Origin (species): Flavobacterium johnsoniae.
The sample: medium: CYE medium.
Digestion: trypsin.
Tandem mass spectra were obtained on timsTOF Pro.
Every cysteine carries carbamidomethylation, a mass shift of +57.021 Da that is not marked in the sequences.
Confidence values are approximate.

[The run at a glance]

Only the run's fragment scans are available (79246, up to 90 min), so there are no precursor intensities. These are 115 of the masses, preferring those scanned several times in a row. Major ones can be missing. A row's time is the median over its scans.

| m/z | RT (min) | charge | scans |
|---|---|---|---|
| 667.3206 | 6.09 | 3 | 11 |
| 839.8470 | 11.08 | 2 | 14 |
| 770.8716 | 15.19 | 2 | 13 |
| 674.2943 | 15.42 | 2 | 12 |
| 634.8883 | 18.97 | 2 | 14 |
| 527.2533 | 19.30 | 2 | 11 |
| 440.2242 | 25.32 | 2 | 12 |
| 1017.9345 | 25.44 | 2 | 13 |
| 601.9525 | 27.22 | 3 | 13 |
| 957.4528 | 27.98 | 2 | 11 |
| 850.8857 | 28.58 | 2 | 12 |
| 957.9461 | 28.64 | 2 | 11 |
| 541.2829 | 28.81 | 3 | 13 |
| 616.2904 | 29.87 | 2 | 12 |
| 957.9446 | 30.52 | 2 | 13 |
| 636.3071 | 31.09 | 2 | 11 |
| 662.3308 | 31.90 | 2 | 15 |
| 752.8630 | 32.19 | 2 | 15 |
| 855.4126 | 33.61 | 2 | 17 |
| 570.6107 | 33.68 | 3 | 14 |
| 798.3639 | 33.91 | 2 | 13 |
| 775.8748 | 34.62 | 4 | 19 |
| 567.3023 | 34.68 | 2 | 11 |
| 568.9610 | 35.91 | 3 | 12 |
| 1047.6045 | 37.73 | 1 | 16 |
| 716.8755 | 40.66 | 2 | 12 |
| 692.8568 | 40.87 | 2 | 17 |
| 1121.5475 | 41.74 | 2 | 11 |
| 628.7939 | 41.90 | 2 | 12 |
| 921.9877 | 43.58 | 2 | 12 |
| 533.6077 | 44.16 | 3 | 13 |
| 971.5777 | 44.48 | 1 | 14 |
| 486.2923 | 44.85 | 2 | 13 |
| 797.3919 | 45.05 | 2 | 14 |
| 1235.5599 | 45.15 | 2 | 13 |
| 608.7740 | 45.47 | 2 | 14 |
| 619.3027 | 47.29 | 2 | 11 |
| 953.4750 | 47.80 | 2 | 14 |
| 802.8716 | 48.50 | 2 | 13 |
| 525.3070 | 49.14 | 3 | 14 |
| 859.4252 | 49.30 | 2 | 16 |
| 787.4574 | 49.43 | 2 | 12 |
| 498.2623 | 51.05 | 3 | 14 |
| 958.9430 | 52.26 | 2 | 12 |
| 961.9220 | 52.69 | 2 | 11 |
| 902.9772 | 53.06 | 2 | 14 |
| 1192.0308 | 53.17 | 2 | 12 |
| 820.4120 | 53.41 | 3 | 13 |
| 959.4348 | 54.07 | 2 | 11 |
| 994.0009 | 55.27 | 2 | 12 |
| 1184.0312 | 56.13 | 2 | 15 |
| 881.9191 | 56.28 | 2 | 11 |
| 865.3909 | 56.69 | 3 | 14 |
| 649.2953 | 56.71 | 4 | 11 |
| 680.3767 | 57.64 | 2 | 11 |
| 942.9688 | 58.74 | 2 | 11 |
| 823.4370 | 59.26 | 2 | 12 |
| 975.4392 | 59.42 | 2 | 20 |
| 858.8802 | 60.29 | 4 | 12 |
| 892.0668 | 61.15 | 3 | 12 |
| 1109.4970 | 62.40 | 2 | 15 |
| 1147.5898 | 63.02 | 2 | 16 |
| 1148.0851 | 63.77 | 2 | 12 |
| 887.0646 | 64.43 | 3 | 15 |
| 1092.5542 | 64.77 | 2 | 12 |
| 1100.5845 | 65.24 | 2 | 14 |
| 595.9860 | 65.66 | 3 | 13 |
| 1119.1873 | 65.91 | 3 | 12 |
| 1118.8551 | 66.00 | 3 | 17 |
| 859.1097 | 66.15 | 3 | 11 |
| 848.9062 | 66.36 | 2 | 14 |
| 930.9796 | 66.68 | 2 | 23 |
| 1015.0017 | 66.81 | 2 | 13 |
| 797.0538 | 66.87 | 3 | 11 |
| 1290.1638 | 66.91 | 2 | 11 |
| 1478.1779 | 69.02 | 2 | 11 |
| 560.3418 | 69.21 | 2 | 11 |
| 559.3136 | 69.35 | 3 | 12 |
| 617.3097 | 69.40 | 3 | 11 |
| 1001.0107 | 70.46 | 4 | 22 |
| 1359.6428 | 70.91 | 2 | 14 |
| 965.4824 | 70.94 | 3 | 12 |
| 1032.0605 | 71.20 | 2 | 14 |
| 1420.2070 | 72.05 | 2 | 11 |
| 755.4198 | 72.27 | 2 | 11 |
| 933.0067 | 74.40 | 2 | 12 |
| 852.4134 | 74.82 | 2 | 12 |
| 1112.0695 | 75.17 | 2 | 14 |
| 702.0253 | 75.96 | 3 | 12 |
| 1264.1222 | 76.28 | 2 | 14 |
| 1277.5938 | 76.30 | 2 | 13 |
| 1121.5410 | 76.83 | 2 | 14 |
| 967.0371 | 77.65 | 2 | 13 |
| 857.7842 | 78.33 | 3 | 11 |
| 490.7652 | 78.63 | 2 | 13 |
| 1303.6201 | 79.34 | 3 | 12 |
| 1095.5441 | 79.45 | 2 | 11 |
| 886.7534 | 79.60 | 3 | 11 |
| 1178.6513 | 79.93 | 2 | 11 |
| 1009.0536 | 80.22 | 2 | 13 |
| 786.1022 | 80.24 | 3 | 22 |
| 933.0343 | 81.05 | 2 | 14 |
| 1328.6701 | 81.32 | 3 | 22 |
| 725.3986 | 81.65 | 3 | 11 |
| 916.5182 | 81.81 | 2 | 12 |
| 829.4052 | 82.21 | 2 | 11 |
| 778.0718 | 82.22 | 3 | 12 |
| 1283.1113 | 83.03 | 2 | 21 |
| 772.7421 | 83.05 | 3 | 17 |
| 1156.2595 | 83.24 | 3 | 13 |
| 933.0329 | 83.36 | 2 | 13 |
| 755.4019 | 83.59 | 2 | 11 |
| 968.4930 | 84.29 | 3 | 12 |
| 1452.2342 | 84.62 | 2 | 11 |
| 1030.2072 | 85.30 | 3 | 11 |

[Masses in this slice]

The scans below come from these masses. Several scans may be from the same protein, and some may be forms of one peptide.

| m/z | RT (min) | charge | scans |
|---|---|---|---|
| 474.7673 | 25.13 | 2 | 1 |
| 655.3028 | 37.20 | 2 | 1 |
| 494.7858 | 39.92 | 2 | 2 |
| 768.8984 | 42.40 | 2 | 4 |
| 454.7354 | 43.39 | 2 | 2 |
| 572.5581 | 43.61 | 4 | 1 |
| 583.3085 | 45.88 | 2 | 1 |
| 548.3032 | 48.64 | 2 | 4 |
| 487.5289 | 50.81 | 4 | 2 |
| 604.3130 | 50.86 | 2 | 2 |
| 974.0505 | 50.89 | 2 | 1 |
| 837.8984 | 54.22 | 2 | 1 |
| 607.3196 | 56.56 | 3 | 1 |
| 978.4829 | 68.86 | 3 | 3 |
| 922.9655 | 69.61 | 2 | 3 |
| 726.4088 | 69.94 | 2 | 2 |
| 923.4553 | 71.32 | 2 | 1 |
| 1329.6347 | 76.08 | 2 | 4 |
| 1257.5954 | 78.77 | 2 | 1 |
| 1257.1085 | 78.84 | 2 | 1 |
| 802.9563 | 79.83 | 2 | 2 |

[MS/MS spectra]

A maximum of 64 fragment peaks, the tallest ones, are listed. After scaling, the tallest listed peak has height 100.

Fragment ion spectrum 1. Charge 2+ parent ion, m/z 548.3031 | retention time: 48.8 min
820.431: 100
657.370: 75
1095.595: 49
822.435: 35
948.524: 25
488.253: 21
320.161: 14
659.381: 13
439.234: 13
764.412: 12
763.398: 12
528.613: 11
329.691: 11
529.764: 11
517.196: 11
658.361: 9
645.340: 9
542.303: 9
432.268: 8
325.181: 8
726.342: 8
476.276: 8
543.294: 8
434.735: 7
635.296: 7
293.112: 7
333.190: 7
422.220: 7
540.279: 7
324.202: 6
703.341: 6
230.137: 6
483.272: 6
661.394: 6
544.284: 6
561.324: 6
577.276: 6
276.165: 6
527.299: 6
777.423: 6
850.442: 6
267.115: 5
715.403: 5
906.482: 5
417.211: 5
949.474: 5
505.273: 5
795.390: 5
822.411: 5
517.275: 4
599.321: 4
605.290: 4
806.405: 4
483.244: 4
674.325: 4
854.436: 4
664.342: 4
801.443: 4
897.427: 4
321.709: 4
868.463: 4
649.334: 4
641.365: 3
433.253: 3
Assignments: y2 +WK at 333.190, y5 +PQV at 657.370, y6 +Y at 820.431, y7 +K at 948.524, b2 +FK at 276.165, b3 +Y at 439.234, b5 +PQ at 664.342, y4-H2O at 542.303, y4-NH3 at 543.294, p at 1095.595, internal-KYPQ at 517.275
Candidates, best first:
* FKYPQVWK (99%)

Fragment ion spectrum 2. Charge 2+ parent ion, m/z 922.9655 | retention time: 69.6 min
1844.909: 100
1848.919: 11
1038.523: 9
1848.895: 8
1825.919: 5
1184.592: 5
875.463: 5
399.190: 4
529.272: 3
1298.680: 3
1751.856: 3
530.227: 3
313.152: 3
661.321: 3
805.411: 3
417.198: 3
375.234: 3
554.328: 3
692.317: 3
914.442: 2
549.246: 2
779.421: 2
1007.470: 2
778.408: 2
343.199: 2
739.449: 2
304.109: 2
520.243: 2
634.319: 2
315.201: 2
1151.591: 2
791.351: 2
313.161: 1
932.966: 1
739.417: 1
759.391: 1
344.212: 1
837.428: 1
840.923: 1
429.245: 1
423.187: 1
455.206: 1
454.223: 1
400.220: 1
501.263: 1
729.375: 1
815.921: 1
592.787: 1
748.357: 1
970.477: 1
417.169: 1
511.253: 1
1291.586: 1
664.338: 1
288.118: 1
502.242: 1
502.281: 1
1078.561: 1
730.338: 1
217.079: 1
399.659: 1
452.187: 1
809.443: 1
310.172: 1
Assignments: y4 at 554.328, y6 +GK at 739.449, y10 at 1184.592, b2 +TD at 217.079, b4 +LS at 417.198, b6 +MI at 661.321, b7 +S at 748.357, b12 at 1291.586, b4-H2O at 399.190, b5-H2O at 530.227, b7-H2O at 730.338, p-NH3²⁺ at 914.442, p at 1844.909
Candidates, best first:
* TDLSMISDENGKFIFK (90%)
Apparently also in the isolation window: AGITGEYIYDATNVSLR, charge 2, m/z 921.97; its peaks: b4 at 343.199, y3 at 375.234, b5 at 400.220, b8 at 805.411, y9 at 1038.523

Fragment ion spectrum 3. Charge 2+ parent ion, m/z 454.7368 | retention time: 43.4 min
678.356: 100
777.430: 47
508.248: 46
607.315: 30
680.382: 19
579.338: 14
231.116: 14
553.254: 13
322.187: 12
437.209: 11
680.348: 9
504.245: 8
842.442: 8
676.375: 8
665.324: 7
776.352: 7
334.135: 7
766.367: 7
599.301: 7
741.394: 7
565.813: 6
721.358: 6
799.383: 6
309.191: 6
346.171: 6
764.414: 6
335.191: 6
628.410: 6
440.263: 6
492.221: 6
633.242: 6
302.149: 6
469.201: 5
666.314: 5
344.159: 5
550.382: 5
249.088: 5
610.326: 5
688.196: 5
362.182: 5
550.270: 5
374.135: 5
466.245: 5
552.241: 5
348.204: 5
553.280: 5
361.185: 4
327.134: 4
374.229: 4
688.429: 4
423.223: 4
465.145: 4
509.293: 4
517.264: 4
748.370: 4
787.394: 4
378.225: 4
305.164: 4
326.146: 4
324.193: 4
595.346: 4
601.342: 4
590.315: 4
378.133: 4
Assignments: y3 +GER at 361.185, y4 +F at 508.248, y5 +V at 607.315, y6 +A at 678.356, y7 +V at 777.430, b2 +MV at 231.116, b3 +A at 302.149, y3-NH3 at 344.159
Candidates, best first:
* MVAVFGER (99%)

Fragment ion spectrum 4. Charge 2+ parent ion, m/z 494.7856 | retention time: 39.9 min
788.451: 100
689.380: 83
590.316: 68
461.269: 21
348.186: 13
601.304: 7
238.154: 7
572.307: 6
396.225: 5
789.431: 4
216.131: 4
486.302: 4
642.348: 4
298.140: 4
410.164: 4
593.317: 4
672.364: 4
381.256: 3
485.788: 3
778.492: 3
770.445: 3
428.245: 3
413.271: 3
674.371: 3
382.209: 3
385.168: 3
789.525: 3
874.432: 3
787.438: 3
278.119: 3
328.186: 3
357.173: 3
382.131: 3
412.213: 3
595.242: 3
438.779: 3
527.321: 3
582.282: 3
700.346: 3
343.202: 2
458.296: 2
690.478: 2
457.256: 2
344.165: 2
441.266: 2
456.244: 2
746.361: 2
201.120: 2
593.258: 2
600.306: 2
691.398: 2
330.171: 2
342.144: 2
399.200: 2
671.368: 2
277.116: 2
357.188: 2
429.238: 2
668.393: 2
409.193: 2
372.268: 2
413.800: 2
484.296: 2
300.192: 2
Assignments: y3 +NSK at 348.186, y4 +L at 461.269, y5 +E at 590.316, y6 +V at 689.380, y7 +V at 788.451, b2 +SI at 201.120, b3 +V at 300.192, y2-H2O at 216.131, y3-H2O at 330.171, y5-H2O at 572.307, y6-H2O at 671.368, y6-NH3 at 672.364, y7-H2O at 770.445, b4-H2O at 381.256, p-H2O²⁺ at 485.788, internal-VVE at 328.186, internal-ELN at 357.173, internal-IVVE at 441.266, internal-VELN at 456.244
Candidates, best first:
* SIVVELNSK (99%)

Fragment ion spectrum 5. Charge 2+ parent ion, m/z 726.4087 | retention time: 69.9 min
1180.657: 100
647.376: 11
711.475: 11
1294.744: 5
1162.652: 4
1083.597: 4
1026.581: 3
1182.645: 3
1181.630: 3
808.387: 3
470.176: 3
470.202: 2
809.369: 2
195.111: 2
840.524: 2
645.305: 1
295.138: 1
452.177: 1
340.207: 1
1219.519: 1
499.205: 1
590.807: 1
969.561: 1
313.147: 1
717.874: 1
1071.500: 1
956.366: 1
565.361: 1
Assignments: y6 at 711.475, y7 +E at 840.524, y8 +E at 969.561, y9 +G at 1026.581, y10 +G at 1083.597, y11 +P at 1180.657, y12²⁺ +L at 647.376, y11-H2O at 1162.652
Candidates, best first:
* SALPGGEEPLQILK (99%)

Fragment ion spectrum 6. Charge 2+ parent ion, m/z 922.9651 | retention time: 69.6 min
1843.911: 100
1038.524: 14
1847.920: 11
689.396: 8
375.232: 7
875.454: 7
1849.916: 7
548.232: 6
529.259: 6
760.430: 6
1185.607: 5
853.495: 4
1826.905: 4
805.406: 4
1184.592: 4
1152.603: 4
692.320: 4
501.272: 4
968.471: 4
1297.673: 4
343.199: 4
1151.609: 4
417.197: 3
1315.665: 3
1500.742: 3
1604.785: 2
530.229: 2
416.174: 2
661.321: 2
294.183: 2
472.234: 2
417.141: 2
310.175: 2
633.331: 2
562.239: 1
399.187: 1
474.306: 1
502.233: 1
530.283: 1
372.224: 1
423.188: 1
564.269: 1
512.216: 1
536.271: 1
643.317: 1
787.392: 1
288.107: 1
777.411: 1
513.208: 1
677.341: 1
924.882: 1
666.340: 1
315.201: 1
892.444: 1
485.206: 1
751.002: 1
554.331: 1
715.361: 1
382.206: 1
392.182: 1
Same precursor as scan 2 and at about the same time. Recurring here: scan 2's b4, b6, y4 and y10.
Assignments: y2 +FK at 294.183, y4 +FI at 554.331, y7 +NGK at 853.495, y10 +SDE at 1184.592, y11 +I at 1297.673, b4 at 417.197, b5 +M at 548.232, b6 +I at 661.321, b4-H2O at 399.187, b5-H2O at 530.229, b6-H2O at 643.317
Candidates, best first:
* TDLSMISDENGKFIFK (90%)
Apparently also in the isolation window: AGITGEYIYDATNVSLR, charge 2, m/z 921.97; its peaks: b4 at 343.199, y3 at 375.232, b6 at 529.259, y6 at 689.396, b7 at 692.320, y7 at 760.430, b8 at 805.406, y8 at 875.454, b9 at 968.471, y9 at 1038.524, y10 at 1151.609

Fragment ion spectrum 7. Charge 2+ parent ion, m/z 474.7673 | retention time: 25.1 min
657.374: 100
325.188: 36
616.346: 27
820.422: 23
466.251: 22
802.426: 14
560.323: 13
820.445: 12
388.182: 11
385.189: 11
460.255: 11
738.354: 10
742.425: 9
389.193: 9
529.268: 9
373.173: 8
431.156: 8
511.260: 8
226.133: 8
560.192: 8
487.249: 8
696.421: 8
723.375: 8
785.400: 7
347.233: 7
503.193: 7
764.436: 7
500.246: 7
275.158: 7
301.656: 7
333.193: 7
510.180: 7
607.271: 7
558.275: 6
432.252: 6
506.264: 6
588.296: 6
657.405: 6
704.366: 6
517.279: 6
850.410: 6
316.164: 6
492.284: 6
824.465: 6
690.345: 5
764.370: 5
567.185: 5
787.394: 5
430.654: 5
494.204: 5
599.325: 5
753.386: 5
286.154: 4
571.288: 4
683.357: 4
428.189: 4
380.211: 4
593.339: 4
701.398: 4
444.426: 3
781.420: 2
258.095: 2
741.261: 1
Compared with scan 1, the neutral mass is about 147.07 Da lighter. The peaks in common include scan 1's y2, y5 and y6. Moved by the same mass: that scan's b5 to 517.279 (b4 here).
Assignments: y2 +WK at 333.193, y4 +QV at 560.323, y5 +P at 657.374, y6 +Y at 820.445, b4 at 517.279, b5 +V at 616.346, b6 +W at 802.426, y2-NH3 at 316.164, b4-NH3 at 500.246, b5-NH3 at 599.325, b6-NH3 at 785.400, p-NH3²⁺ at 466.251, internal-PQV at 325.188
Candidates, best first:
* KYPQVWK (99%)

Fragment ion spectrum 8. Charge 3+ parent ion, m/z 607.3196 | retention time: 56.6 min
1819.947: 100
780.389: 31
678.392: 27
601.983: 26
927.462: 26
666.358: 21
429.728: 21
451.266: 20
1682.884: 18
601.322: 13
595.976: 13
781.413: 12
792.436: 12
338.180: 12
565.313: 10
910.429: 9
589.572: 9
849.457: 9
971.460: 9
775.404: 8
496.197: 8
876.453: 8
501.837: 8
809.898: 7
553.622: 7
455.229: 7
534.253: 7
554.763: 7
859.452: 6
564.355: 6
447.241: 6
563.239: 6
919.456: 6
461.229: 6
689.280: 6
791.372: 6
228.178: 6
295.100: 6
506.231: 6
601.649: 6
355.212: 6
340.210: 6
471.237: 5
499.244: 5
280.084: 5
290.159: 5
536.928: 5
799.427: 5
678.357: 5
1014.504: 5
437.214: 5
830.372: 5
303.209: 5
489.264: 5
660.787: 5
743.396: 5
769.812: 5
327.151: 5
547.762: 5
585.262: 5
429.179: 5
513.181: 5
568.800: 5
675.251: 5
Assignments: y2 +RK at 303.209, y4 +FD at 565.313, y5 +T at 666.358, y6 +N at 780.389, y7 +F at 927.462, y14 at 1682.884, b3 +HSL at 338.180, b4 +L at 451.266, b5 +L at 564.355, b6 +N at 678.392, b7 +N at 792.436, b8²⁺ +T at 447.241, y7-NH3 at 910.429, y7-H2O²⁺ at 455.229, b7-NH3 at 775.404, b8-NH3 at 876.453, b10-H2O²⁺ at 568.800, p-H2O³⁺ at 601.322, p-NH3³⁺ at 601.649, p at 1819.947
Candidates, best first:
* HSLLLNNTFNTFDRK (99%)

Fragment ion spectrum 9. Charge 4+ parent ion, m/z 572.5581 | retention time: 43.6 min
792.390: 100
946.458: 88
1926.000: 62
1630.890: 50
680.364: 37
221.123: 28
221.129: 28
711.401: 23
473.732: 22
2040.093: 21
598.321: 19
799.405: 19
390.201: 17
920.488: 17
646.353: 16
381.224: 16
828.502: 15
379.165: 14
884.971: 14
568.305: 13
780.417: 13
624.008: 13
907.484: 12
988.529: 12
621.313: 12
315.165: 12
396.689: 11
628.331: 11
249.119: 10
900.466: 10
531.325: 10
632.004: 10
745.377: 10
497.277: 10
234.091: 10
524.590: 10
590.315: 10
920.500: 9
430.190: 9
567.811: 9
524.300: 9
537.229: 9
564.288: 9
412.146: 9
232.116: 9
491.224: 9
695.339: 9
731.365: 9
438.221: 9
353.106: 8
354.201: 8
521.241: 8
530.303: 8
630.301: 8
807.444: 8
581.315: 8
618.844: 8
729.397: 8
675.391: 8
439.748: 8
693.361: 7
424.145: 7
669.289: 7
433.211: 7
Assignments: y3 +NEK at 390.201, y6 +GTF at 695.339, y7 +P at 792.390, y8 +K at 920.488, y10²⁺ +TI at 567.811, y15 at 1630.890, y18 +GTH at 1926.000, y19³⁺ +I at 680.364, y20³⁺ +F at 729.397, b2 +TF at 249.119, y15-NH3²⁺ at 807.444, a2 at 221.129, p-NH3⁴⁺ at 568.305, internal-PGKDVT at 598.321
Candidates, best first:
* TFIGTHPGKDVTIKPGTFNEK (90%)

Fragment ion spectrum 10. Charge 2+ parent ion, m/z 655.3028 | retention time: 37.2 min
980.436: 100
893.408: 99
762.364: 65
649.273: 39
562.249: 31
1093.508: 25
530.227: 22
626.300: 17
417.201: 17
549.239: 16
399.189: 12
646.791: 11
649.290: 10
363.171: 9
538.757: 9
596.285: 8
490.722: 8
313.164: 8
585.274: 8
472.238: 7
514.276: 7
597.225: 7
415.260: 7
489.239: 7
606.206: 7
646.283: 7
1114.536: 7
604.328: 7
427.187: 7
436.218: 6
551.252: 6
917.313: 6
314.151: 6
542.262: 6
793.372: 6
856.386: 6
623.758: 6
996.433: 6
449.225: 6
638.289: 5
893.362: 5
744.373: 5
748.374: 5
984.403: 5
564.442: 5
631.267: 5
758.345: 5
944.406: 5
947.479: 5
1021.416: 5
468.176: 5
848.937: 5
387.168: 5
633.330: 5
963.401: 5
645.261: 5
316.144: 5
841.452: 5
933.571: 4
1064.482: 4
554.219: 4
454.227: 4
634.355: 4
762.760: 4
Compared with scan 6, this peptide measures about 535.32 Da lighter. The peaks in common include that scan's b4. Shifted by that mass: scan 6's y10 to 649.273 (y6 here), y11 to 762.364 (y7 here).
Assignments: y5 at 562.249, y6 +S at 649.273, y7 +I at 762.364, y8 +M at 893.408, y9 +S at 980.436, y9²⁺ at 490.722, y10 +L at 1093.508, b4 at 417.201, y6-H2O at 631.267, y6-H2O²⁺ at 316.144, y9-NH3 at 963.401, y10-NH3²⁺ at 538.757, b4-H2O at 399.189, b5-H2O at 530.227, p-NH3²⁺ at 646.791
Candidates, best first:
* TDLSMISDENGK (99%)

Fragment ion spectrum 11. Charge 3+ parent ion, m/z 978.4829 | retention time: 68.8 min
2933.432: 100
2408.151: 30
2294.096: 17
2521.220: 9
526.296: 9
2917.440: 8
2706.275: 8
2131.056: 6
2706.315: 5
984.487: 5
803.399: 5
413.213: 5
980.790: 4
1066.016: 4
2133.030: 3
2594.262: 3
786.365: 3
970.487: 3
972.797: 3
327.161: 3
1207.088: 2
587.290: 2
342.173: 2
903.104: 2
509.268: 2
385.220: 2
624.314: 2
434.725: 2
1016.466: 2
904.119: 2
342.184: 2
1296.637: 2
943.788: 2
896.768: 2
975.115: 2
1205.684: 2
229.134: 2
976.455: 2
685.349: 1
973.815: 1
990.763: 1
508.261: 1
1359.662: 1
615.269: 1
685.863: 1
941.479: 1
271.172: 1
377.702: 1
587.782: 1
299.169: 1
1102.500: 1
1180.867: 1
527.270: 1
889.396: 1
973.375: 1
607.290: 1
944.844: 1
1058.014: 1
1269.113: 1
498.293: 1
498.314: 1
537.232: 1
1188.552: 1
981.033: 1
Assignments: y6²⁺ at 377.702, y8²⁺ +GG at 434.725, y9²⁺ +F at 508.261, y11²⁺ +GT at 587.290, y13²⁺ +PV at 685.349, y19²⁺ at 984.487, y20 +Y at 2131.056, y20²⁺ at 1066.016, y21 +Y at 2294.096, y22 +N at 2408.151, y23 +I at 2521.220, y24²⁺ +A at 1296.637, y25 +N at 2706.315, b3 +NIN at 342.173, b4 +A at 413.213, b5 +I at 526.296, b7 +NY at 803.399, b5-NH3 at 509.268, b7-NH3 at 786.365, a4 at 385.220, p-NH3³⁺ at 972.797, p at 2933.432, internal-INA at 299.169
Candidates, best first:
* NINAINYYNANLDAPVGTFGGPDNRPR (90%)

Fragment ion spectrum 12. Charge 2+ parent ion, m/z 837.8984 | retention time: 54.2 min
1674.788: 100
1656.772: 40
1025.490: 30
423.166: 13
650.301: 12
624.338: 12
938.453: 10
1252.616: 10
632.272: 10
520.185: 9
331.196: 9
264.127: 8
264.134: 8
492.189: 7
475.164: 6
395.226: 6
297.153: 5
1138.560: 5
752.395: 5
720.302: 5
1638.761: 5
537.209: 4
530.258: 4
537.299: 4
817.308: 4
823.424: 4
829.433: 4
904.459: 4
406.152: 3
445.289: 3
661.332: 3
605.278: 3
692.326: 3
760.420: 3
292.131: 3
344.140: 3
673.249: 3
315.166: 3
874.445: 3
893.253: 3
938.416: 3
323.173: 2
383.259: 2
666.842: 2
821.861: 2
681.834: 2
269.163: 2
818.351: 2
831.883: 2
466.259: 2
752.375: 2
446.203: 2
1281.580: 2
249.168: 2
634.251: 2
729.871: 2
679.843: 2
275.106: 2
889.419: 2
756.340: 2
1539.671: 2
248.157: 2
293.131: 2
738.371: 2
Assignments: y2 +TK at 248.157, y3 +F at 395.226, y4 +A at 466.259, y5 +A at 537.299, y6 +S at 624.338, y7 +Q at 752.395, y8 +A at 823.424, y9 +D at 938.453, y10 +S at 1025.490, y11 +L at 1138.560, y12 +N at 1252.616, y13²⁺ +M at 692.326, b2 +QY at 292.131, b3 +M at 423.166, b4 +N at 537.209, b5 +L at 650.301, b2-NH3 at 275.106, b4-NH3 at 520.185, b5-H2O at 632.272, b6-NH3 at 720.302, a2 at 264.134, internal-NLS-H2O at 297.153, internal-NLS at 315.166, internal-MNLS at 446.203
Candidates, best first:
* QYMNLSDAQSAAFTK (99%)

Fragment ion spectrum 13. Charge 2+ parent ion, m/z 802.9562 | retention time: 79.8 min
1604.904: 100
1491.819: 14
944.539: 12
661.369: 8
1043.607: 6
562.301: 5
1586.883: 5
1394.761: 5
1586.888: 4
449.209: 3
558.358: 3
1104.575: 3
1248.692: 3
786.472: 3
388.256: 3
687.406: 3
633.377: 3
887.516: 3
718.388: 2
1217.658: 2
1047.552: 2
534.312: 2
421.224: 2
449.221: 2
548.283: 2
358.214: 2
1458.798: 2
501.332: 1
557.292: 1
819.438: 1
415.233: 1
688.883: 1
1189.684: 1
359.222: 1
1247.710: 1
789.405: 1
Assignments: y3 +IQK at 388.256, y4 +I at 501.332, y5 +G at 558.358, y6 +E at 687.406, y7 +V at 786.472, y8 +T at 887.516, y9 +G at 944.539, y10 +V at 1043.607, y12 +GF at 1247.710, y13 +F at 1394.761, y14 +P at 1491.819, b3 +LPF at 358.214, b4 +G at 415.233, b5 +F at 562.301, b6 +V at 661.369, b7 +G at 718.388, b8 +T at 819.438, b10 +VE at 1047.552, b11 +G at 1104.575, b12 +I at 1217.658, b14 +IQ at 1458.798, y13-H2O²⁺ at 688.883, a6 at 633.377, p at 1604.904, internal-PFGFV at 548.283
Candidates, best first:
* LPFGFVGTVEGIIQK (99%)

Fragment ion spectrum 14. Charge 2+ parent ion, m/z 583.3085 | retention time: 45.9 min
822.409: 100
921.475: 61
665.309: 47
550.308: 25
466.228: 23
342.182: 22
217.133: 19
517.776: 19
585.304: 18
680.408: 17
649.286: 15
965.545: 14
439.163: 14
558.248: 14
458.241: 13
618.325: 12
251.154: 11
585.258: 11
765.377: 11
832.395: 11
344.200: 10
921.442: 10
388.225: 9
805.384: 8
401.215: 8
Assignments: y6 at 618.325, y7 +F at 765.377, y8 +G at 822.409, y9 +V at 921.475, b3 +LMV at 344.200, b4 +G at 401.215, y8-NH3 at 805.384, a2 at 217.133
Candidates, best first:
* LMVGFTAGQNK (90%)

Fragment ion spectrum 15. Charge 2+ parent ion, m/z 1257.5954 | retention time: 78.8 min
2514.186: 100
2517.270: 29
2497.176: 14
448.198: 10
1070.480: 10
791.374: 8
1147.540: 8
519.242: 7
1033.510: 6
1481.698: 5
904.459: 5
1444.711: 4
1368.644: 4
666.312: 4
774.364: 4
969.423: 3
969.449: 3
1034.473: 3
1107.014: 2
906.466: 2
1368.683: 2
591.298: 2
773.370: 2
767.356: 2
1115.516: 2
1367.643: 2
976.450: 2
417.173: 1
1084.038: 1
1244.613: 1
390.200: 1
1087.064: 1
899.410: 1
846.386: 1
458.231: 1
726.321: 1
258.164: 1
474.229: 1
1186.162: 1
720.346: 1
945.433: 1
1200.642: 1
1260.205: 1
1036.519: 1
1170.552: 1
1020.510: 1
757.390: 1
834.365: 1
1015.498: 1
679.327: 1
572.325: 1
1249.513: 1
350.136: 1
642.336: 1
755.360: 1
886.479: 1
Assignments: y4 at 448.198, y5 +A at 519.242, y6 +F at 666.312, y7 +T at 767.356, y9 +AM at 969.423, y10 +T at 1070.480, y13 +PTV at 1367.643, y14 +N at 1481.698, b6 at 720.346, b7 +A at 791.374, b8 +L at 904.459, b9 +E at 1033.510, b10 +N at 1147.540, b11 +P at 1244.613, b13 +TV at 1444.711, b7-H2O at 773.370, b9-H2O at 1015.498, a2 at 258.164, p at 2514.186
Candidates, best first:
* VWFADTALENPTVTAMTFAN[+0.9840]GEK (75%)

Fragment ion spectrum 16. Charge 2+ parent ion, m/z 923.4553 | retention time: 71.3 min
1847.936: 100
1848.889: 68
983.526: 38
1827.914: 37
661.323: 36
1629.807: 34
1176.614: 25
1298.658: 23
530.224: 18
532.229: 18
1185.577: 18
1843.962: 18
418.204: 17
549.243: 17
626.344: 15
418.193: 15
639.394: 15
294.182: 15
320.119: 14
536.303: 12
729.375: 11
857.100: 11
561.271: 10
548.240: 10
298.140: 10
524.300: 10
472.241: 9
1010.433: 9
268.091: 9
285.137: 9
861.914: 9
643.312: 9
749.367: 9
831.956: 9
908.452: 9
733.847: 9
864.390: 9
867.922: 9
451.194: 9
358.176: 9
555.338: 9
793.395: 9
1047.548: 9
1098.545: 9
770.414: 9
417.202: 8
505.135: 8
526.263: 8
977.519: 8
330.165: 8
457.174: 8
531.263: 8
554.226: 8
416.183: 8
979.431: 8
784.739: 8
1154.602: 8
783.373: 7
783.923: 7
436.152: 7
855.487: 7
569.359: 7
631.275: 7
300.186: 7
Relative to scan 2, the neutral mass is about 0.98 Da heavier. Shared peaks include that scan's b4 and b6. Moved by the same mass: scan 2's y10 to 1185.577.
Assignments: y2 +FK at 294.182, y8 at 983.526, y9 +D at 1098.545, y10 +S at 1185.577, y11 +I at 1298.658, y14 +LSM at 1629.807, b3 +TDL at 330.165, b4 +S at 417.202, b5 +M at 548.240, b6 +I at 661.323, b5-H2O at 530.224, b6-H2O at 643.312
Candidates, best first:
* TDLSMISDEN[+0.9840]GKFIFK (80%)

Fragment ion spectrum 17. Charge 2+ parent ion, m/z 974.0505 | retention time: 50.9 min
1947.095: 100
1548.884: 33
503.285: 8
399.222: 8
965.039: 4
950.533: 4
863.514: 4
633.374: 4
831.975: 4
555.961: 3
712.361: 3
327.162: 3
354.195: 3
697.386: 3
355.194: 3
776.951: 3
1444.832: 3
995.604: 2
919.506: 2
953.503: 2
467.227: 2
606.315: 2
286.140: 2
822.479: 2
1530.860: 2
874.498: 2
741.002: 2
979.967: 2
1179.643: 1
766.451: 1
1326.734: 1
Assignments: y5 at 503.285, y15 at 1548.884, b3 +GEV at 286.140, b4 +L at 399.222, b10 at 953.503, b12 +II at 1179.643, b14 +HK at 1444.832, y8-H2O at 863.514, y15-H2O at 1530.860, y16-H2O²⁺ at 822.479, b7-H2O at 606.315, p-H2O²⁺ at 965.039, p at 1947.095
Candidates, best first:
* GEVLPGATVEIIHKPTGTK (90%)

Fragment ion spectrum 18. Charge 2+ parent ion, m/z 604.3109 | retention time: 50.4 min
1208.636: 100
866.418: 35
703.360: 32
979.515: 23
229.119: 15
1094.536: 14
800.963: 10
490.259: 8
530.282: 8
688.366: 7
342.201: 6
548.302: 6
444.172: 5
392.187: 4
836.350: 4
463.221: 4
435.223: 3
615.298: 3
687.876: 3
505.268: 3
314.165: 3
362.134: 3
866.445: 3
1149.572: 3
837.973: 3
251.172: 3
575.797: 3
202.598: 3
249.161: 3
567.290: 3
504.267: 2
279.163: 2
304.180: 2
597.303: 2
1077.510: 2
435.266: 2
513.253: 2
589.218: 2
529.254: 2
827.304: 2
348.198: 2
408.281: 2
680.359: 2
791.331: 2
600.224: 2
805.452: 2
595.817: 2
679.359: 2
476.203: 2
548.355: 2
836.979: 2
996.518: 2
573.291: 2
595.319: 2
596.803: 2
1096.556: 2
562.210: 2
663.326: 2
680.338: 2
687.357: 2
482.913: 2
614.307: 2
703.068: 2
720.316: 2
Assignments: y4 at 504.267, y6 +AQ at 703.360, y7 +Y at 866.418, y8 +L at 979.515, y8²⁺ at 490.259, y9 +D at 1094.536, b2 +LD at 229.119, b3 +L at 342.201, b4 +Y at 505.268, y5-H2O at 614.307, y5-NH3 at 615.298, y9-NH3 at 1077.510, p-H2O²⁺ at 595.319, internal-AQDE at 444.172, internal-DLYA at 463.221, p-H2O²⁺ M+1 at 595.817
Candidates, best first:
* LDLYAQDEIK (99%)

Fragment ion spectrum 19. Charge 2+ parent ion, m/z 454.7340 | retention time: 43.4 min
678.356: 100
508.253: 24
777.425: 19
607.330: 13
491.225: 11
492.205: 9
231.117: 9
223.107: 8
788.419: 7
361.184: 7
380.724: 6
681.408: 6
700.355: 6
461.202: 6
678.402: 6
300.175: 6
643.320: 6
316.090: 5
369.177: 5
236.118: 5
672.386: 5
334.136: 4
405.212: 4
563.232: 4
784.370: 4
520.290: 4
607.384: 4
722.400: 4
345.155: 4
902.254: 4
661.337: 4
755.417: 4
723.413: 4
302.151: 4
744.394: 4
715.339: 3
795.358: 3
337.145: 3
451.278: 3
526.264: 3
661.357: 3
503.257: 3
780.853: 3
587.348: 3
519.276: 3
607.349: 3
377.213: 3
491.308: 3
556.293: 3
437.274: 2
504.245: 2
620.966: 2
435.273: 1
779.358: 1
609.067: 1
The same precursor as scan 3 and at about the same time. Shared peaks include that scan's b2, b3, y3, y4, y5, y6 and y7.
Assignments: y3 +GER at 361.184, y4 +F at 508.253, y5 +V at 607.330, y6 +A at 678.356, y7 +V at 777.425, b2 +MV at 231.117, b3 +A at 302.151, y4-NH3 at 491.225, y6-NH3 at 661.337
Candidates, best first:
* MVAVFGER (99%)

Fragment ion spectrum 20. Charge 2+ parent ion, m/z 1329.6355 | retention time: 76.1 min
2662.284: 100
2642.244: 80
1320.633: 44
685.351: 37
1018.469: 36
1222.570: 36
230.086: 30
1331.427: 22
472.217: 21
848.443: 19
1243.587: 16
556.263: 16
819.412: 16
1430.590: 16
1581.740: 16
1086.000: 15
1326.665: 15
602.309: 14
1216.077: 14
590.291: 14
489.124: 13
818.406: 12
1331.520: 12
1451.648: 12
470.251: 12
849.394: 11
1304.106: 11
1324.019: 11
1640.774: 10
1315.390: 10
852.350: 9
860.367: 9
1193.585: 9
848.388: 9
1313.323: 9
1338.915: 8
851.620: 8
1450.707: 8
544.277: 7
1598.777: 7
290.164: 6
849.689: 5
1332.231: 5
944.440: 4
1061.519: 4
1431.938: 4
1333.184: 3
Assignments: y9 at 848.388, y13 at 1222.570, y24²⁺ at 1216.077, b5 at 590.291, b7 +ID at 818.406, b10 +GSV at 1061.519, b15 at 1640.774, b4-NH3 at 472.217, b9-H2O at 944.440, p-H2O²⁺ at 1320.633
Candidates, best first:
* LNNFTIDGSVFNNGFGLGSESQAGGR (90%)

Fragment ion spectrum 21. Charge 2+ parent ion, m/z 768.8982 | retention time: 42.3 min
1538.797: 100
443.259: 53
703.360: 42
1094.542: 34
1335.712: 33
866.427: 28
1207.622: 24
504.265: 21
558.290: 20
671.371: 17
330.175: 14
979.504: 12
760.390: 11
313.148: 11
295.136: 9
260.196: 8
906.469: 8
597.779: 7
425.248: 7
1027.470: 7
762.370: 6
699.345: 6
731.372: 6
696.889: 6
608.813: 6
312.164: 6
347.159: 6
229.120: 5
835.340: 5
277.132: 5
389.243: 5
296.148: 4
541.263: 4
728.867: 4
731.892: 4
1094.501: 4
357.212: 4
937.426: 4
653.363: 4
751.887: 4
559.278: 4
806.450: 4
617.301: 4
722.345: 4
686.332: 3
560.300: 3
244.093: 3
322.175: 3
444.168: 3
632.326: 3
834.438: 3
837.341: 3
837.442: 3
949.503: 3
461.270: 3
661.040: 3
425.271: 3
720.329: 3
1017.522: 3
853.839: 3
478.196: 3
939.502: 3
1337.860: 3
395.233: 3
Compared with scan 18, the neutral mass is about 329.17 Da heavier. Shared peaks include scan 18's y4, y6, y7, y8 and y9. Moved by the same mass: that scan's b2 to 558.290 (b5 here), b3 to 671.371 (b6 here), b4 to 834.438 (b7 here).
Assignments: y2 +IK at 260.196, y3 +E at 389.243, y4 +D at 504.265, y5 +Q at 632.326, y6 +A at 703.360, y7 +Y at 866.427, y8 +L at 979.504, y9 +D at 1094.542, y10 +L at 1207.622, y11 +K at 1335.712, b3 +SNK at 330.175, b4 +L at 443.259, b5 +D at 558.290, b6 +L at 671.371, b7 +Y at 834.438, y6-NH3 at 686.332, b3-H2O at 312.164, b3-NH3 at 313.148, b4-H2O at 425.248, b5-NH3 at 541.263, b6-H2O at 653.363, p-NH3²⁺ at 760.390, internal-LD at 229.120, internal-QD at 244.093, internal-KLD at 357.212, internal-AQDE at 444.168, internal-YAQD at 478.196
Candidates, best first:
* SNKLDLYAQDEIK (99%)

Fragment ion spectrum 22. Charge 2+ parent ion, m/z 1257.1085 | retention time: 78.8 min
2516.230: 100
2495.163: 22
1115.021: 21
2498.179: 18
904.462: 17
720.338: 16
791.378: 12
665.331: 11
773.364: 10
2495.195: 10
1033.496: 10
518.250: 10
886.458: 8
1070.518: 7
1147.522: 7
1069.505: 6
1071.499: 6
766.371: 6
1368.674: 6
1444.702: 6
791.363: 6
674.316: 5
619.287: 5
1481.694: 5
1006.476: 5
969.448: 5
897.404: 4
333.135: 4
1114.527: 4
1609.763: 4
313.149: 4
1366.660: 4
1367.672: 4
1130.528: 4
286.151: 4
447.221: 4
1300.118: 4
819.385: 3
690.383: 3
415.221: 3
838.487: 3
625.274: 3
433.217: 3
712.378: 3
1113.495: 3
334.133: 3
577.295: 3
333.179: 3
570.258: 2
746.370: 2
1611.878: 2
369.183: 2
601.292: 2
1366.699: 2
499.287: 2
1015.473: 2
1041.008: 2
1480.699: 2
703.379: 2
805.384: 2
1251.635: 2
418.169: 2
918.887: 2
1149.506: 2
Assignments: y3 +GEK at 333.179, y4 +N at 447.221, y5 +A at 518.250, y6 +F at 665.331, y7 +T at 766.371, y8 +M at 897.404, y10 +TA at 1069.505, y13 +PTV at 1366.660, y14 +N at 1480.699, y15 +E at 1609.763, y15²⁺ at 805.384, y20²⁺ at 1041.008, y21²⁺ +F at 1114.527, b2 +VW at 286.151, b3 +F at 433.217, b5 +AD at 619.287, b6 +T at 720.338, b7 +A at 791.378, b8 +L at 904.462, b9 +E at 1033.496, b10 +N at 1147.522, b13 +PTV at 1444.702, b7-H2O at 773.364, b8-H2O at 886.458, b9-H2O at 1015.473, b10-NH3 at 1130.528, internal-NPT at 313.149, internal-TALE at 415.221, y10 M+1 at 1070.518, y13 M+1 at 1367.672
Candidates, best first:
* VWFADTALENPTVTAMTFANGEK (99%)

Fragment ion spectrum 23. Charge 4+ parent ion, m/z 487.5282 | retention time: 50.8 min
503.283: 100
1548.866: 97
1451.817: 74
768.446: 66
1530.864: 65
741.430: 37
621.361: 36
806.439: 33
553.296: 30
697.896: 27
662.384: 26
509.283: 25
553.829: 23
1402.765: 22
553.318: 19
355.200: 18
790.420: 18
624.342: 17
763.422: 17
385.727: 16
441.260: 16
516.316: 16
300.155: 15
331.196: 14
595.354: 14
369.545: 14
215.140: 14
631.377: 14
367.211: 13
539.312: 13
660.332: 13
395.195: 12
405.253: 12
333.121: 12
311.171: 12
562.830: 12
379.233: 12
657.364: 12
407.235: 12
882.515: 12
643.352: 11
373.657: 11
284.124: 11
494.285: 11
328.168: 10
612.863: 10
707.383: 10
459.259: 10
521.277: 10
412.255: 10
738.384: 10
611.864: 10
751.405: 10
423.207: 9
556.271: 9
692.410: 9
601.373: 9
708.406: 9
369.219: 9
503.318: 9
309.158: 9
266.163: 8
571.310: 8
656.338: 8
Assignments: y5 at 503.283, y6 +K at 631.377, y7 +H at 768.446, y8²⁺ +I at 441.260, y11²⁺ +VEI at 611.864, y12²⁺ +T at 662.384, y13²⁺ +A at 697.896, y14 +G at 1451.817, y15 +P at 1548.866, b6 at 553.296, b7 +A at 624.342, y7-NH3 at 751.405, y10-H2O²⁺ at 553.318, y15-H2O at 1530.864, b8-H2O at 707.383, b9-H2O at 806.439, internal-HK at 266.163
Candidates, best first:
* GEVLPGATVEIIHKPTGTK (98%)

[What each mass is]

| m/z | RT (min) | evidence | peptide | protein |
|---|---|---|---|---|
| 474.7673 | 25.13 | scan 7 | KYPQVWK | TonB-dependent transporter Oar-like beta-barrel domain-containing protein (A5FD66) |
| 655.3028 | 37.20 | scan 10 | TDLSMISDENGK | TonB-dependent receptor, plug (A5FBZ7) |
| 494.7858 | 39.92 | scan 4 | SIVVELNSK | TonB-dependent transporter Oar-like beta-barrel domain-containing protein (A5FD66) |
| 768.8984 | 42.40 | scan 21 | SNKLDLYAQDEIK | TonB-dependent transporter Oar-like beta-barrel domain-containing protein (A5FD66) |
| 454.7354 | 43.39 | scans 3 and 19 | MVAVFGER | TonB-dependent receptor, plug (A5FBZ7) |
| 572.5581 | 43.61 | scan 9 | TFIGTHPGKDVTIKPGTFNEK | TonB-dependent transporter Oar-like beta-barrel domain-containing protein (A5FD66) |
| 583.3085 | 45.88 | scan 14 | LMVGFTAGQNK | TonB-dependent receptor, plug (A5FBZ7) |
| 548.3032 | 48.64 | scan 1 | FKYPQVWK | TonB-dependent transporter Oar-like beta-barrel domain-containing protein (A5FD66) |
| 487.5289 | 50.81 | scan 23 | GEVLPGATVEIIHKPTGTK | TonB-dependent transporter Oar-like beta-barrel domain-containing protein (A5FD66) |
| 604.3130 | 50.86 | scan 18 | LDLYAQDEIK | TonB-dependent transporter Oar-like beta-barrel domain-containing protein (A5FD66) |
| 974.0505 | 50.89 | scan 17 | GEVLPGATVEIIHKPTGTK | TonB-dependent transporter Oar-like beta-barrel domain-containing protein (A5FD66) |
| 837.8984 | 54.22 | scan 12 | QYMNLSDAQSAAFTK | Uncharacterized protein (A0A1M5J024) |
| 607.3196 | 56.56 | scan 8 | HSLLLNNTFNTFDRK | TonB-dependent receptor, plug (A5FBZ7) |
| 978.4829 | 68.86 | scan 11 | NINAINYYNANLDAPVGTFGGPDNRPR | TonB-dependent transporter Oar-like beta-barrel domain-containing protein (A5FD66) |
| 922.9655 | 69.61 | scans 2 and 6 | TDLSMISDENGKFIFK | TonB-dependent receptor, plug (A5FBZ7) |
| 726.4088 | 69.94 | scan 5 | SALPGGEEPLQILK | TonB-dependent transporter Oar-like beta-barrel domain-containing protein (A5FD66) |
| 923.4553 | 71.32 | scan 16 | TDLSMISDEN[+0.9840]GKFIFK (uncertain) | TonB-dependent receptor, plug (A5FBZ7), if the peptide is right |
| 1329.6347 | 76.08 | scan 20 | LNNFTIDGSVFNNGFGLGSESQAGGR | TonB-dependent transporter Oar-like beta-barrel domain-containing protein (A5FD66) |
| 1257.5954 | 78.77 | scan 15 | VWFADTALENPTVTAMTFAN[+0.9840]GEK (uncertain) | TonB-dependent transporter Oar-like beta-barrel domain-containing protein (A5FD66), if the peptide is right |
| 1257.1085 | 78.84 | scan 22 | VWFADTALENPTVTAMTFANGEK | TonB-dependent transporter Oar-like beta-barrel domain-containing protein (A5FD66) |
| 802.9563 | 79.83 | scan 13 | LPFGFVGTVEGIIQK | TonB-dependent transporter Oar-like beta-barrel domain-containing protein (A5FD66) |

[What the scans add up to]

- Scans 1, 4, 5, 7, 9, 11, 13, 17, 18, 20, 21, 22 and 23: 12 peptides of TonB-dependent transporter Oar-like beta-barrel domain-containing protein (Fjoh_3841, A5FD66). These scans cover residues 34-52, 175-200, 258-278, 423-431, 566-592, 608-630, 733-740 and 749-790 of its 1105 residues. Scan 15 may belong here too.
- Scans 2, 3, 6, 8, 10, 14 and 19: 5 peptides of TonB-dependent receptor, plug (Fjoh_4269, A5FBZ7). These scans cover residues 51-66, 328-338, 347-354 and 442-456 of its 797 residues. Scan 16 may belong here too.